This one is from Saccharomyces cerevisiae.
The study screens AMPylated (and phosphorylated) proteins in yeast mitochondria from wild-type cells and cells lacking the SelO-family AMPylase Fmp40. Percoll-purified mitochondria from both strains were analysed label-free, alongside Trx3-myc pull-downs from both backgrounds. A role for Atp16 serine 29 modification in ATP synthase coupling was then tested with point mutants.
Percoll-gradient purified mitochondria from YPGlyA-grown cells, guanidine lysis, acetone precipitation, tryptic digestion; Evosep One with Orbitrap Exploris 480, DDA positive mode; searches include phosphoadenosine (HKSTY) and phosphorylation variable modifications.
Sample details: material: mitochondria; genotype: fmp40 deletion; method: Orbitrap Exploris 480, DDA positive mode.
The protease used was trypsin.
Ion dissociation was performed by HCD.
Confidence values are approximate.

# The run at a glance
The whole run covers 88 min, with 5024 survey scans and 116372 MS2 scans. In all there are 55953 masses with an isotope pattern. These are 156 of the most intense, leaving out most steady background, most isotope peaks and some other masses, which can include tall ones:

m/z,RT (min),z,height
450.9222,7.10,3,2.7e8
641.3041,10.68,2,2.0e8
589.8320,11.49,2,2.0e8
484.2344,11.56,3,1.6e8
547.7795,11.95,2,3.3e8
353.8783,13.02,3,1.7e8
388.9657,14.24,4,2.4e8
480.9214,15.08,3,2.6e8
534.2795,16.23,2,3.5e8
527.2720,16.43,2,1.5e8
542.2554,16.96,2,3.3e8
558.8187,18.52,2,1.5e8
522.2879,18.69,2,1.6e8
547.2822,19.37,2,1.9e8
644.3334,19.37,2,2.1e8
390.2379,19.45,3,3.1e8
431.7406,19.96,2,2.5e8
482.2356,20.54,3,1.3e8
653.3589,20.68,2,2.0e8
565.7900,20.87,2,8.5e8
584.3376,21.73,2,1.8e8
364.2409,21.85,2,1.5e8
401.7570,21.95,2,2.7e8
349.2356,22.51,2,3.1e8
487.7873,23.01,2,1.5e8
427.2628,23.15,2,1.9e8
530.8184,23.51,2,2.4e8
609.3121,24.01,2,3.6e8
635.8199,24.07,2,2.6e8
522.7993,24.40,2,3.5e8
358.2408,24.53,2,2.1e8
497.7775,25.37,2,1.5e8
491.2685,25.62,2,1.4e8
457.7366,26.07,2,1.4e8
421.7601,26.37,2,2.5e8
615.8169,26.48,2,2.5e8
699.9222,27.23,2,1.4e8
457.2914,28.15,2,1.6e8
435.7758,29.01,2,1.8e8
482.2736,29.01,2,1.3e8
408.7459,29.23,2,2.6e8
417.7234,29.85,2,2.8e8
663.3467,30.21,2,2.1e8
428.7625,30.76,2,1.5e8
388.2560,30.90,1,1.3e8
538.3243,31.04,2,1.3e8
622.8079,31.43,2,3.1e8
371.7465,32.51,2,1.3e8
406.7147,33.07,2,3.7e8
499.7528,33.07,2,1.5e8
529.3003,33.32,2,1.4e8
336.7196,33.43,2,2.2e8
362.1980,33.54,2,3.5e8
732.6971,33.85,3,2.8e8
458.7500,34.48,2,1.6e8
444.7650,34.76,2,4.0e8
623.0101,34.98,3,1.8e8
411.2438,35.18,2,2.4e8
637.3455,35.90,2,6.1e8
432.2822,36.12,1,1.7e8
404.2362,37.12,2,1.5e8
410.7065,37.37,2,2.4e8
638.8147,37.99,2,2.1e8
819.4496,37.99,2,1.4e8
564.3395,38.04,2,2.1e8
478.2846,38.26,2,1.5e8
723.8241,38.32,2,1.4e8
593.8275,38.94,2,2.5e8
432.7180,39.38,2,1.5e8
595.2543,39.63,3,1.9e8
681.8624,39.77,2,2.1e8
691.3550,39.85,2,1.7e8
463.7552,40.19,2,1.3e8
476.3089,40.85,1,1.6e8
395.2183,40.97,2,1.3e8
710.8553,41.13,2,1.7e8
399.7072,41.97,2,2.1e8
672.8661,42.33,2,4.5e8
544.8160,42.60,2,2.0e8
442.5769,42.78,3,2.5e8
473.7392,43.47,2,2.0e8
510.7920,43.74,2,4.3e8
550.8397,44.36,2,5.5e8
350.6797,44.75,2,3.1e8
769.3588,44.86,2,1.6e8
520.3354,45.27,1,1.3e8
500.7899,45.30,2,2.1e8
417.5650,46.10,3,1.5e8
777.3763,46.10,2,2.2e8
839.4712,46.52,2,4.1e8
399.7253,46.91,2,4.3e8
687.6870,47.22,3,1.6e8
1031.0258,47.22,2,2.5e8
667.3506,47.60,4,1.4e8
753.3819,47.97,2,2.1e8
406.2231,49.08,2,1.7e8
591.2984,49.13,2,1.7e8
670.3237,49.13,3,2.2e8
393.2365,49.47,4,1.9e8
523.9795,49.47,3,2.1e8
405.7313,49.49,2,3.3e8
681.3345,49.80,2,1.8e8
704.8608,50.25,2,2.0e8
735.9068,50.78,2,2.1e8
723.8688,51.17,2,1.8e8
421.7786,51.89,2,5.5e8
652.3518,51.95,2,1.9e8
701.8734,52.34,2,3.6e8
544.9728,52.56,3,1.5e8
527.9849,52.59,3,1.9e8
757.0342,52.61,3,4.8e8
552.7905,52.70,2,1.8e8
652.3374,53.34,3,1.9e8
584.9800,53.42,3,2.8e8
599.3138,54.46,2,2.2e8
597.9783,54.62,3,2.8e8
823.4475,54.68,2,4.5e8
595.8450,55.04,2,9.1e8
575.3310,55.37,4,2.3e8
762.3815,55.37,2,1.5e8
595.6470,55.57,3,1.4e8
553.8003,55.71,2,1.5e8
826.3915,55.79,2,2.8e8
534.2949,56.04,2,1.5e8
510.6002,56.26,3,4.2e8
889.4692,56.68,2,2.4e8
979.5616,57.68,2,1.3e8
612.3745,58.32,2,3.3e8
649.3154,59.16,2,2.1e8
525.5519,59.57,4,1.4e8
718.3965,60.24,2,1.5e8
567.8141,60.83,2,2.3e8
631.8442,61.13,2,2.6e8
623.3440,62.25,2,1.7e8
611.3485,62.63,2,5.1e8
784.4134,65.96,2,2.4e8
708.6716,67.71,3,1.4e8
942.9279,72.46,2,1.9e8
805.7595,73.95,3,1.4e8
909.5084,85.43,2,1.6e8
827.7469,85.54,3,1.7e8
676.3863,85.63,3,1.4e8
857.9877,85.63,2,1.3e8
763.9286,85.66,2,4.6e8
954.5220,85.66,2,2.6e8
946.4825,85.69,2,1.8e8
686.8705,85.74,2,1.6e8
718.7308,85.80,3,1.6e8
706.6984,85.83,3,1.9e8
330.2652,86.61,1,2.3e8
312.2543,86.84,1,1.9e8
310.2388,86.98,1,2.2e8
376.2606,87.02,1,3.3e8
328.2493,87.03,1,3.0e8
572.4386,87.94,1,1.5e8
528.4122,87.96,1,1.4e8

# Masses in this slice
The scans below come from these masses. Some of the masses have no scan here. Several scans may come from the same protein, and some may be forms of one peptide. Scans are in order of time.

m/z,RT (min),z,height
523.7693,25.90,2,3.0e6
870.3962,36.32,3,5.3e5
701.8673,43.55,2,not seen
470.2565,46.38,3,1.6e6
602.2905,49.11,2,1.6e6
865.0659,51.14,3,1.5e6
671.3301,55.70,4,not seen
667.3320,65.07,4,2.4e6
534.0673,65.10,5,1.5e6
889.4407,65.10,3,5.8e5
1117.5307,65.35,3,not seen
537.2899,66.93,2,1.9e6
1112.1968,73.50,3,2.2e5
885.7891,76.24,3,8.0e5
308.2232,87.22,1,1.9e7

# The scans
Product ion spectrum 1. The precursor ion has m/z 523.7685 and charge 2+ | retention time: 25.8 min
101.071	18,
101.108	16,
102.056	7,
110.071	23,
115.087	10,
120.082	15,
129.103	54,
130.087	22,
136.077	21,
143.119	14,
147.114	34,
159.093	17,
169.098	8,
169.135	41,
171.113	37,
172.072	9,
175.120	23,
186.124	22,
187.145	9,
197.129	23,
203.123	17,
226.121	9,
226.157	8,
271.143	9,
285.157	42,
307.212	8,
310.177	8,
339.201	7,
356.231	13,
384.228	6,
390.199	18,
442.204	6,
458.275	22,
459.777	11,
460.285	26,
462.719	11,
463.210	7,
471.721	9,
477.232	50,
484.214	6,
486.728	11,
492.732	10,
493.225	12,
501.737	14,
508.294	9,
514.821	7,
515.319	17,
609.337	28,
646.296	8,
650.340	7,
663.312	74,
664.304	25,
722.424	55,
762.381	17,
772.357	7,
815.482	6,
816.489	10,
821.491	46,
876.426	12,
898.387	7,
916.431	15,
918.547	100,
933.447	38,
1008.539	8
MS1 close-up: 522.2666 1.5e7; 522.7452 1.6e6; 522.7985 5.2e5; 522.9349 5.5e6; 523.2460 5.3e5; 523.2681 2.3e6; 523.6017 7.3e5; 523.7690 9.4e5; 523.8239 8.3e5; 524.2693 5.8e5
Fragment annotation:
663.312,y5
129.103,y1-H2O
477.232,y4
285.157,b3
933.447,y8
171.113,b2
147.114,y1
130.087,y1-NH3
390.199,y3
762.381,y6
159.093,W immonium
101.108,K immonium
143.119,a2
356.231,a4
876.426,y7
271.143,int GNV
102.056,E immonium
384.228,b4
Matches:
1. LGNVWSNEK | 99%
From: Nuclear control of ATPase protein 2 (NCA2, Q12374)

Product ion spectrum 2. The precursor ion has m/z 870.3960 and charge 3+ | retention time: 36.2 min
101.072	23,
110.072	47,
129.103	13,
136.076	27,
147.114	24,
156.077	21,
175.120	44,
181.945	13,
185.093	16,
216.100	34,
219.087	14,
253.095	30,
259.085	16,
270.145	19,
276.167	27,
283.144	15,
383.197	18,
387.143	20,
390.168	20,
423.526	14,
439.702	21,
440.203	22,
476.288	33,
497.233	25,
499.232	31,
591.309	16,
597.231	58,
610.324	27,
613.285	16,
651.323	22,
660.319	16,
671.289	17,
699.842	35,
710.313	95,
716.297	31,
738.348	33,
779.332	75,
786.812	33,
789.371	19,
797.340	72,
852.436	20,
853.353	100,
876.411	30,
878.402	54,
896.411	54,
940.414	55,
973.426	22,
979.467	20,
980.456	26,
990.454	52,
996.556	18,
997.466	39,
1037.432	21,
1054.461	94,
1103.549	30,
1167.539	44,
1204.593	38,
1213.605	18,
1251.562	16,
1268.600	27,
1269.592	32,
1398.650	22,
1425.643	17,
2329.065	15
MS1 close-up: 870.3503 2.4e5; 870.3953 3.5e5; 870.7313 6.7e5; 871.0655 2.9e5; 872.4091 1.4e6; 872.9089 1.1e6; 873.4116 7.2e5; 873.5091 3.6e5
Fragment annotation:
710.313,b7
1054.461,y9
779.332,b8-H2O
797.340,b8
597.231,b6
940.414,y8
896.411,b9
878.402,b9-H2O
990.454,y9-CH4SO
110.072,H immonium
1167.539,y10
175.120,y1
997.466,b10
1204.593,y11-CH4SO
216.100,int SQ
738.348,y6
476.288,y4
499.232,b10^2+
876.411,y8-CH4SO
253.095,b2
1268.600,y11
276.167,y2
101.072,Q immonium
440.203,b9-H2O^2+ isotope
1037.432,y9-NH3
439.702,b9-H2O^2+
390.168,b8-H2O^2+
979.467,b10-H2O
671.289,b13^2+
1251.562,y11-NH3
591.309,y5
Matches:
1. HDEGSAISVTSQETLNSDM[+15.9949]DSLTR | 99%
From: Nuclear control of ATPase protein 2 (NCA2, Q12374)

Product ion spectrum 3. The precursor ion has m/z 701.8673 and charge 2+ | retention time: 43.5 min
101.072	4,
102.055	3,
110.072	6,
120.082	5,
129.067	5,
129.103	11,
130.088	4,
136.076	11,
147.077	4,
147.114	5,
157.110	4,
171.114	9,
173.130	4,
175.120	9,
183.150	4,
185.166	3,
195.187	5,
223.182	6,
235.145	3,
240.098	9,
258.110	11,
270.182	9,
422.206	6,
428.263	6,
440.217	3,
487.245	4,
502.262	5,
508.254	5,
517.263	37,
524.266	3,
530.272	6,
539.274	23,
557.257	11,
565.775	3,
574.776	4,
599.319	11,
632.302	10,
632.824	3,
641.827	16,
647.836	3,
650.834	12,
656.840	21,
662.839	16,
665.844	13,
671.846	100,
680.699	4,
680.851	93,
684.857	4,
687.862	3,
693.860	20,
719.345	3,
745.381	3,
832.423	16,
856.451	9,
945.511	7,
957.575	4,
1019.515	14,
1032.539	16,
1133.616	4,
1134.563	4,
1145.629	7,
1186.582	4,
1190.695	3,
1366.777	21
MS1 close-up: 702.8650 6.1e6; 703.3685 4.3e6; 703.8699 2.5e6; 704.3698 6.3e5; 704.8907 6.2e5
Fragment annotation:
1032.539,y9
832.423,y7
258.110,b2
632.302,y5
240.098,b2-H2O
175.120,y1
1145.629,y10
945.511,y8
508.254,y9-NH3^2+
101.072,Q immonium
157.110,y1-H2O
745.381,y6
102.055,a1
440.217,b4-H2O
Matches:
1. EQISISLN[+0.9840]NVER | 50%
2. EQISISLNN[+0.9840]VER | 45%
Same sequence; the site is what is uncertain.
From: Nuclear control of ATPase protein 2 (NCA2, Q12374)

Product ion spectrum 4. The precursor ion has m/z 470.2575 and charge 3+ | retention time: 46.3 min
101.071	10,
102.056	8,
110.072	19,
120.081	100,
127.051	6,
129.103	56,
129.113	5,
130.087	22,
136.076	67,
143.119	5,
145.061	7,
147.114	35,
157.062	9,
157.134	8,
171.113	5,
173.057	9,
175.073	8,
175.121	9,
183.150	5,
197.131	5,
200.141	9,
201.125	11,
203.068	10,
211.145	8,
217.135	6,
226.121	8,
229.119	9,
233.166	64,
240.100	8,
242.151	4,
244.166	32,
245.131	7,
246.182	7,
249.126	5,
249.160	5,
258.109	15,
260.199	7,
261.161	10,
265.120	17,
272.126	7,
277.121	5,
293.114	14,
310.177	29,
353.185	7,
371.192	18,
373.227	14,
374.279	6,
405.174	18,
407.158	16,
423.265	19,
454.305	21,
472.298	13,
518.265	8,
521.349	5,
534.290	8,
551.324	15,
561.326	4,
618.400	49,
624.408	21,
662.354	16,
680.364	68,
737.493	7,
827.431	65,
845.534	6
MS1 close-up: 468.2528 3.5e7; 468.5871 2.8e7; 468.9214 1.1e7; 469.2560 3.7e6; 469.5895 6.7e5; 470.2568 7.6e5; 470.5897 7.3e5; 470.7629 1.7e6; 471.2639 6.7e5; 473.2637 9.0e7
Fragment annotation:
120.081,F immonium
136.076,Y immonium
129.103,y1-H2O
618.400,y5
147.114,y1
130.087,y1-NH3
423.265,y7^2+
407.158,int YEN
373.227,int PFK
472.298,int PFKV
173.057,b2
102.056,E immonium
246.182,y2
272.126,b3
145.061,a2
845.534,y7
374.279,y3
521.349,y4
Matches:
1. DGVYENIPFKVK | 99%
From: Cytochrome c oxidase subunit 8, mitochondrial (COX8, P04039)

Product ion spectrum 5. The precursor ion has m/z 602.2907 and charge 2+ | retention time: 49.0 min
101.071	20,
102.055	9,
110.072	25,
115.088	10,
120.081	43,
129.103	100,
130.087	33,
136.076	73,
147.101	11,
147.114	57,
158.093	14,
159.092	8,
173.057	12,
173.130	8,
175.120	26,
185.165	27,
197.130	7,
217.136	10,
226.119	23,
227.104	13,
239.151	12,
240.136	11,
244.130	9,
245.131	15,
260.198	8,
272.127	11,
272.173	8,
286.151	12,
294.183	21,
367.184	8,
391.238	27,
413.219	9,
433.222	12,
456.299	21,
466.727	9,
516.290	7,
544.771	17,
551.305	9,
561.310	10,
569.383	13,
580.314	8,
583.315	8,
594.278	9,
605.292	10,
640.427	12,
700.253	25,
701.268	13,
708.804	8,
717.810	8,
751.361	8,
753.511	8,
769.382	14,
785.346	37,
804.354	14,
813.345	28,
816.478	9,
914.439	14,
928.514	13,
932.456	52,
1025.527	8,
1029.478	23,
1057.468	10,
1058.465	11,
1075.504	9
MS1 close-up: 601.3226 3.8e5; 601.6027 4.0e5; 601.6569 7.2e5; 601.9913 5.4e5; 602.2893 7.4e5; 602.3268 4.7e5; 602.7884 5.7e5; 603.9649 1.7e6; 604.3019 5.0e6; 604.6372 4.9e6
Relative to scan 4, the neutral mass is about 205.18 Da lighter. Shared peaks include scan 4's b2, b3 and y1.
Fragment annotation:
129.103,y1-H2O
136.076,Y immonium
147.114,y1
932.456,y7
120.081,F immonium
785.346,a7
130.087,y1-NH3
813.345,b7
391.238,y3
700.253,b6
1029.478,a9
294.183,y2
544.771,y9^2+
245.131,int PF
914.439,y7-H2O
769.382,y6
173.057,b2
272.127,b3
1058.465,b9 isotope
1057.468,b9
217.136,int PF-CO
466.727,y7^2+
244.130,a3
Matches:
1. DGVYENIPFK with a sodium ion in place of a proton (+21.982 Da) (unlocalised) | 90%
From: Cytochrome c oxidase subunit 8, mitochondrial (COX8, P04039)

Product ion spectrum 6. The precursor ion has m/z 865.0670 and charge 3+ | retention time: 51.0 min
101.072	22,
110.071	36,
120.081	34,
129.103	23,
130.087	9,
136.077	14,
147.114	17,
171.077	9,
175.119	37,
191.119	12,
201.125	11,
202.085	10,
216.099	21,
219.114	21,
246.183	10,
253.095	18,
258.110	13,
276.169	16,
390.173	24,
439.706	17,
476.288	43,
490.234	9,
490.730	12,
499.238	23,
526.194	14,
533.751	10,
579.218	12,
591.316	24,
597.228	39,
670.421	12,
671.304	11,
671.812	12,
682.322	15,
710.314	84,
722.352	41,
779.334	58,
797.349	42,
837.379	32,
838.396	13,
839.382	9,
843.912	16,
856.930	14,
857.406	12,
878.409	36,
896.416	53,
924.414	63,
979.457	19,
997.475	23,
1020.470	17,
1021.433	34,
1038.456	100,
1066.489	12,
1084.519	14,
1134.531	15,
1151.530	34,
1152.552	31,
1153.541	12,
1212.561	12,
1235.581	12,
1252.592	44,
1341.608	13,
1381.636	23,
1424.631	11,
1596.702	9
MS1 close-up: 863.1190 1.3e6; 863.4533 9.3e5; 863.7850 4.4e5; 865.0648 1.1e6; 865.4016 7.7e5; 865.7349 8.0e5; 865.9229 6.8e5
Against scan 2, the neutral mass is about 15.99 Da lighter. The peaks in common include scan 2's b9, b10, b10^2+, b13^2+, y1, y2, y4 and y5. Shifted by that mass: that scan's y6 to 722.352, y8 to 924.414, y9 to 1038.456, y10 to 1151.530, y11 to 1252.592.
Fragment annotation:
1038.456,y9
710.314,b7
924.414,y8
779.334,b8-H2O
896.416,b9
1252.592,y11
476.288,y4
797.349,b8
722.352,y6
597.228,b6
175.119,y1
878.409,b9-H2O
110.071,H immonium
1151.530,y10
1021.433,y9-NH3
837.379,y7
390.173,b8-H2O^2+
591.316,y5
499.238,b10^2+
997.475,b10
1381.636,y12
101.072,Q immonium
216.099,int SQ
979.457,b10-H2O
253.095,b2
439.706,b9-H2O^2+
276.169,y2
1134.531,y10-NH3
682.322,y12-H2O^2+
526.194,b5
258.110,int QE
1341.608,b13
1212.561,b12
1235.581,y11-NH3
1066.489,b11-H2O
579.218,b6-H2O
671.812,b13^2+ isotope
671.304,b13^2+
1424.631,b14-H2O
201.125,int IS
533.751,b11-H2O^2+
202.085,int NS
1596.702,y14
490.234,b10-H2O^2+
Matches:
1. HDEGSAISVTSQETLNSDMDSLTR | 99%
From: Nuclear control of ATPase protein 2 (NCA2, Q12374)

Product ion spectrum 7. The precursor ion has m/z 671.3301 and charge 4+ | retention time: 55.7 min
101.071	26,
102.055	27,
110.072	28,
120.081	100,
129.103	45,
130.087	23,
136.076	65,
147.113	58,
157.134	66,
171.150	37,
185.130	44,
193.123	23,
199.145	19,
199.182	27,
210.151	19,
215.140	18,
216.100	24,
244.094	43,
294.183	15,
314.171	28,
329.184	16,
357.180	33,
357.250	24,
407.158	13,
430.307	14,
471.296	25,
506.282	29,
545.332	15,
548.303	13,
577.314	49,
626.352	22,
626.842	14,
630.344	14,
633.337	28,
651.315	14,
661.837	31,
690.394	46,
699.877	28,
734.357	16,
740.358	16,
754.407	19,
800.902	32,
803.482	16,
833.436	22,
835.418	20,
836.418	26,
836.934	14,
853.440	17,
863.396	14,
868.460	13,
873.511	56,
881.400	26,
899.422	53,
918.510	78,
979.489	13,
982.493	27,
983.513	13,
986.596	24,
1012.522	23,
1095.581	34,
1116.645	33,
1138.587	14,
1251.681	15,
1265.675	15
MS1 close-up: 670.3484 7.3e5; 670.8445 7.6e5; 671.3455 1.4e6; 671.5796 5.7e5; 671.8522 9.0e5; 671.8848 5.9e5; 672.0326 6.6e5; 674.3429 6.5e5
Fragment annotation:
120.081,F immonium
136.076,Y immonium
147.113,y1
129.103,y1-H2O
110.072,H immonium
633.337,y10^2+
102.055,E immonium
881.400,b8
101.071,Q immonium
357.250,y3
130.087,y1-NH3
754.407,y12^2+
734.357,b7-H2O
1265.675,y10
651.315,b6
863.396,b8-H2O
Matches:
1. VEHGDLTEFM[+15.9949]EIYETQLHHPIK | 90%
From: Nuclear control of ATPase protein 2 (NCA2, Q12374)

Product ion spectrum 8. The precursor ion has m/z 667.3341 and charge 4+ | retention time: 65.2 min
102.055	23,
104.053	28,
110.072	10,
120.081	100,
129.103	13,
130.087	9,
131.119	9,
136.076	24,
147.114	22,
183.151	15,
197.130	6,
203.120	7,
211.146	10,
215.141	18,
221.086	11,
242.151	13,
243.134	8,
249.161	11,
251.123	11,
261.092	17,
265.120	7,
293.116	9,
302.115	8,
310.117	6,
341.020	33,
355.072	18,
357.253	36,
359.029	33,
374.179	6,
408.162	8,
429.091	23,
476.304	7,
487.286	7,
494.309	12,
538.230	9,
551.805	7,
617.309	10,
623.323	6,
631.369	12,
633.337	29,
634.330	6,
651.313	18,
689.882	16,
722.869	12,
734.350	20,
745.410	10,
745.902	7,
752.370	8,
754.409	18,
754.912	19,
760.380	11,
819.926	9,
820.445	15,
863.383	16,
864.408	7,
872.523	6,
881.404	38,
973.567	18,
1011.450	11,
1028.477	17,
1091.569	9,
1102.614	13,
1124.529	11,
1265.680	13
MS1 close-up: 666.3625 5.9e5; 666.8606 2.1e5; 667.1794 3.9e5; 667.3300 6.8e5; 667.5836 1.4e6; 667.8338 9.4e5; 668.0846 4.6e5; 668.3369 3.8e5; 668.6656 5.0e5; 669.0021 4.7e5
Compared with scan 7, the neutral mass is about 15.98 Da lighter. Recurring here: scan 7's b6, b8, y1, y3, y10, y10^2+ and y12^2+.
Fragment annotation:
120.081,F immonium
881.404,b8
357.253,y3
633.337,y10^2+
104.053,M immonium
136.076,Y immonium
102.055,E immonium
147.114,y1
734.350,b7-H2O
754.912,y12^2+ isotope
973.567,y8
215.141,int LT
754.409,y12^2+
651.313,b6
1028.477,b9
261.092,int ME
863.383,b8-H2O
689.882,y11^2+
183.151,int PI-CO
1102.614,y9
1265.680,y10
242.151,int QL
129.103,y1-H2O
494.309,y4
631.369,y5
211.146,int PI
745.410,y12-H2O^2+
110.072,H immonium
819.926,y13^2+
130.087,y1-NH3
538.230,b5
293.116,int YE
243.134,int EI
408.162,int EFM
752.370,b7
551.805,y9^2+
265.120,int YE-CO
745.902,y12-NH3^2+
487.286,y8^2+
476.304,y4-H2O
623.323,a6
872.523,y7
197.130,int LT-H2O
310.117,int HGD
374.179,int MEI
Matches:
1. VEHGDLTEFMEIYETQLHHPIK | 99%
From: Nuclear control of ATPase protein 2 (NCA2, Q12374)

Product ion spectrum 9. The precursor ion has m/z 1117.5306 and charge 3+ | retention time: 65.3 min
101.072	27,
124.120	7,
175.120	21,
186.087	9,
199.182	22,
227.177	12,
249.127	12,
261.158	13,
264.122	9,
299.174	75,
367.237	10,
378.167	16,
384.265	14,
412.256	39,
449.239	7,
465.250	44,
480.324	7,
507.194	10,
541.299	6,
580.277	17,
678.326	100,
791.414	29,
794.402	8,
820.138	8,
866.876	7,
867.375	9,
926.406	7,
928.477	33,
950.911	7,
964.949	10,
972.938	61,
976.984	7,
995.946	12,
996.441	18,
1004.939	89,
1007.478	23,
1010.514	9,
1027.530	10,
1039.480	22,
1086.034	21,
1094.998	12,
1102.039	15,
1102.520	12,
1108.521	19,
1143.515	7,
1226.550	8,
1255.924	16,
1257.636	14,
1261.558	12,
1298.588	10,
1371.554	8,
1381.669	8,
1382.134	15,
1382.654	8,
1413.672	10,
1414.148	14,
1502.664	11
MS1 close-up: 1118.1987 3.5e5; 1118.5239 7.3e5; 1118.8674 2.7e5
Fragment annotation:
678.326,y5
299.174,b3
412.256,b4
928.477,y7
791.414,y6
101.072,Q immonium
1007.478,y17-CH4SO^2+
1039.480,y17^2+
175.120,y1
378.167,int TEF
384.265,a4
1257.636,y10
1094.998,y18-NH3^2+
1298.588,y21^2+
1027.530,y8
1010.514,y8-NH3
Matches:
1. LGQLITEFDQQPEENGM[+15.9949]FTEVHLPNYER | 90%
From: Nuclear control of ATPase protein 2 (NCA2, Q12374)

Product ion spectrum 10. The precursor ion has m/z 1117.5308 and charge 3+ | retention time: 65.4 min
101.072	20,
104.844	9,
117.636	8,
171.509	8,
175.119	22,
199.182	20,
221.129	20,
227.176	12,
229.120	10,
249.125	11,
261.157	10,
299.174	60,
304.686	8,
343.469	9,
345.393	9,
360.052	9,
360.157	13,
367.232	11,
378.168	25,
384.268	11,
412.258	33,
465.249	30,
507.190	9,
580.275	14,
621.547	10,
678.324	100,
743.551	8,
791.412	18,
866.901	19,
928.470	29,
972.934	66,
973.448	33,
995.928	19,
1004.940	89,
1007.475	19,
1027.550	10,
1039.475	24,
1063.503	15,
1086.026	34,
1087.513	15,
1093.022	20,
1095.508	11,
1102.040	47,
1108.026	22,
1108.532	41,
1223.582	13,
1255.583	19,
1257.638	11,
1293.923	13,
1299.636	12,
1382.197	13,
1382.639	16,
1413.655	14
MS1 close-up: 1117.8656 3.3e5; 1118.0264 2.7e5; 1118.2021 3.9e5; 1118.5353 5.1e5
The same precursor as scan 9 and at about the same time. Shared peaks include that scan's b4, y1, y5, y6, y7, y8, y10 and y17^2+.
Fragment annotation:
678.324,y5
299.174,b3
412.258,b4
928.470,y7
378.168,int TEF
1039.475,y17^2+
175.119,y1
101.072,Q immonium
1007.475,y17-CH4SO^2+
791.412,y6
360.157,int TEF-H2O
1257.638,y10
1027.550,y8
Matches:
1. LGQLITEFDQQPEENGM[+15.9949]FTEVHLPNYER | 90%
From: Nuclear control of ATPase protein 2 (NCA2, Q12374)

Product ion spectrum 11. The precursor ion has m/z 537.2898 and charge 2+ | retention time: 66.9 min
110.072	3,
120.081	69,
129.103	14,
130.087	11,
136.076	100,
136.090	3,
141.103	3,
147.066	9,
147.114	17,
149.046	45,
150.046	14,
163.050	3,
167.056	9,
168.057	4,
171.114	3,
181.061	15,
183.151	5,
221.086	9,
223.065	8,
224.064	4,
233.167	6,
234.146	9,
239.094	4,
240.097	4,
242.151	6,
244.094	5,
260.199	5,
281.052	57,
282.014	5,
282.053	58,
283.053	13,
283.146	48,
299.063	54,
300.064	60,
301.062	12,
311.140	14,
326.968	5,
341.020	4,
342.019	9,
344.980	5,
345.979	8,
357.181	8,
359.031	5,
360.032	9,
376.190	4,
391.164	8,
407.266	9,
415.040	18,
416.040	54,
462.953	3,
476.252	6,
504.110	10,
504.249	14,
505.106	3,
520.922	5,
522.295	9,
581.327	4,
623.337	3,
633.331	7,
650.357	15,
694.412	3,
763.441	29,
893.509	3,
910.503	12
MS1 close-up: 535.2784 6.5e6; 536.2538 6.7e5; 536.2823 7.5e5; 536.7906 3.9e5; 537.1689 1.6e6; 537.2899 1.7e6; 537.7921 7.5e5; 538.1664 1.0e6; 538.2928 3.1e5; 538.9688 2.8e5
Fragment annotation:
136.076,Y immonium
120.081,F immonium
283.146,a2
763.441,y6
147.114,y1
650.357,y5
129.103,y1-H2O
504.249,int FIQD
311.140,b2
910.503,y7
130.087,y1-NH3
407.266,y3
522.295,y4
357.181,int IQD
391.164,int QDF
633.331,y5-NH3
260.199,y2
376.190,int DFI
Matches:
1. YFIQDFIK | 99%
From: Nuclear control of ATPase protein 2 (NCA2, Q12374)

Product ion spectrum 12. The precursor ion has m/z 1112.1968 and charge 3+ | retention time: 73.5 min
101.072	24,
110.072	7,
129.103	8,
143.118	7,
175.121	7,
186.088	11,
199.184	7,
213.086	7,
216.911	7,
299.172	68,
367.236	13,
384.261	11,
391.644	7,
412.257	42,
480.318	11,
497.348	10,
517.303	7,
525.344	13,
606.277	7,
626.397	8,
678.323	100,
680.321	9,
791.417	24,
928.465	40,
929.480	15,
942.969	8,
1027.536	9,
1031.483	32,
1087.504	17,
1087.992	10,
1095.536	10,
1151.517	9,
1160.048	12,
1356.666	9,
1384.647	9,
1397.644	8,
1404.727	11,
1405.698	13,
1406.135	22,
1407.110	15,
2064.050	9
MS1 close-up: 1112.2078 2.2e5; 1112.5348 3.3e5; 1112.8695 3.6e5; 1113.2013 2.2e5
Relative to scan 9, this peptide measures about 16.00 Da lighter. Shared peaks include scan 9's b3, b4, y1, y5, y6, y7 and y8. Shifted by that mass, divided by the ion's charge: that scan's y17^2+ to 1031.483.
Fragment annotation:
678.323,y5
299.172,b3
412.257,b4
928.465,y7
1031.483,y17^2+
791.417,y6
101.072,Q immonium
525.344,b5
186.088,int GQ
1404.727,y11
384.261,a4
497.348,a5
1027.536,y8
626.397,b6
175.121,y1
143.118,a2
110.072,H immonium
Matches:
1. LGQLITEFDQQPEENGMFTEVHLPNYER | 90%
From: Nuclear control of ATPase protein 2 (NCA2, Q12374)

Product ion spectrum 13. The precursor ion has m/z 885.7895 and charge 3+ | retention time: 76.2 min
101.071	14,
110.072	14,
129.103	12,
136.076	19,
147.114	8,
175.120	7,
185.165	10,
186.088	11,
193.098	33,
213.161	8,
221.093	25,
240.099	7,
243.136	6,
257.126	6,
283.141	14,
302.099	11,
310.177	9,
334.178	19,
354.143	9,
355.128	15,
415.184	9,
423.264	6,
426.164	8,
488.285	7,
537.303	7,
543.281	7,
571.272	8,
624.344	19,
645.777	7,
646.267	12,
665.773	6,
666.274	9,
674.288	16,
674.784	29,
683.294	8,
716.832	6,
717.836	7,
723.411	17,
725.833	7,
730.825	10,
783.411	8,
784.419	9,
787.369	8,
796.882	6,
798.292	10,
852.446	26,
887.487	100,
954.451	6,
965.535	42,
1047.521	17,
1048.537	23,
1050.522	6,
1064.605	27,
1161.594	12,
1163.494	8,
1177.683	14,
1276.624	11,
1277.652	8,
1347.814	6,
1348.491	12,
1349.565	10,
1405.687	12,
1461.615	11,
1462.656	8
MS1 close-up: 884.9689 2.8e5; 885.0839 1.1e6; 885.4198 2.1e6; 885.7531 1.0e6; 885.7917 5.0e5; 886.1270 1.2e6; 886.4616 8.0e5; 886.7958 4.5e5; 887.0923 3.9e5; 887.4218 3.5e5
Fragment annotation:
965.535,y8
674.784,b13-NH3^2+
1064.605,y9
852.446,y7
624.344,y5
136.076,Y immonium
723.411,y6
674.288,b13-H2O^2+
355.128,b4-NH3
110.072,H immonium
101.071,a1
1177.683,y10
129.103,y1-H2O
646.267,b12-NH3^2+
1461.615,b14-NH3
186.088,b2
302.099,int DAD
730.825,b14-H2O^2+
798.292,b8-H2O
185.165,int LV-CO
310.177,y2
354.143,b4-H2O
213.161,int LV
787.369,b15-H2O^2+
147.114,y1
426.164,b5-NH3
683.294,b13^2+
240.099,b3-NH3
537.303,y4
645.777,b12-H2O^2+
257.126,b3
243.136,int IE
1347.814,y12
423.264,y3
Matches:
1. QGADADEEHLNQGLLVIEVSNLYK | 90%
From: Nuclear control of ATPase protein 2 (NCA2, Q12374)

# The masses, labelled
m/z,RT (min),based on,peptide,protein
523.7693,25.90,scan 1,LGNVWSNEK,NCA2
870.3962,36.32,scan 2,HDEGSAISVTSQETLNSDM[+15.9949]DSLTR,NCA2
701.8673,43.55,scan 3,EQISISLN[+0.9840]NVER (site uncertain),NCA2
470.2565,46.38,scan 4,DGVYENIPFKVK,COX8
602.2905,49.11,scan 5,"DGVYENIPFK plus a sodium ion in place of a proton (+21.982 Da), site not determined",COX8
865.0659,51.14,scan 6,HDEGSAISVTSQETLNSDMDSLTR,NCA2
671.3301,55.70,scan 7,VEHGDLTEFM[+15.9949]EIYETQLHHPIK,NCA2
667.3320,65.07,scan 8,VEHGDLTEFMEIYETQLHHPIK,NCA2
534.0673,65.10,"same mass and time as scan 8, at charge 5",VEHGDLTEFMEIYETQLHHPIK,NCA2
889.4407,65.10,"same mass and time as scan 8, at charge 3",VEHGDLTEFMEIYETQLHHPIK,NCA2
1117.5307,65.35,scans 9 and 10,LGQLITEFDQQPEENGM[+15.9949]FTEVHLPNYER,NCA2
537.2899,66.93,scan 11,YFIQDFIK,NCA2
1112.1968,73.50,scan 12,LGQLITEFDQQPEENGMFTEVHLPNYER,NCA2
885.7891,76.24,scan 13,QGADADEEHLNQGLLVIEVSNLYK,NCA2
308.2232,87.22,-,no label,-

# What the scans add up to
- Scans 1, 2, 3, 6, 7, 8, 9, 10, 11, 12 and 13: 7 peptides of Nuclear control of ATPase protein 2 (NCA2, Q12374). These scans cover residues 248-275, 344-351, 379-402, 429-450, 515-523, 527-538 and 545-568 of its 616 residues.
- Scans 4 and 5: 2 peptides of Cytochrome c oxidase subunit 8, mitochondrial (COX8, P04039). These scans cover residues 32-43 of its 78 residues.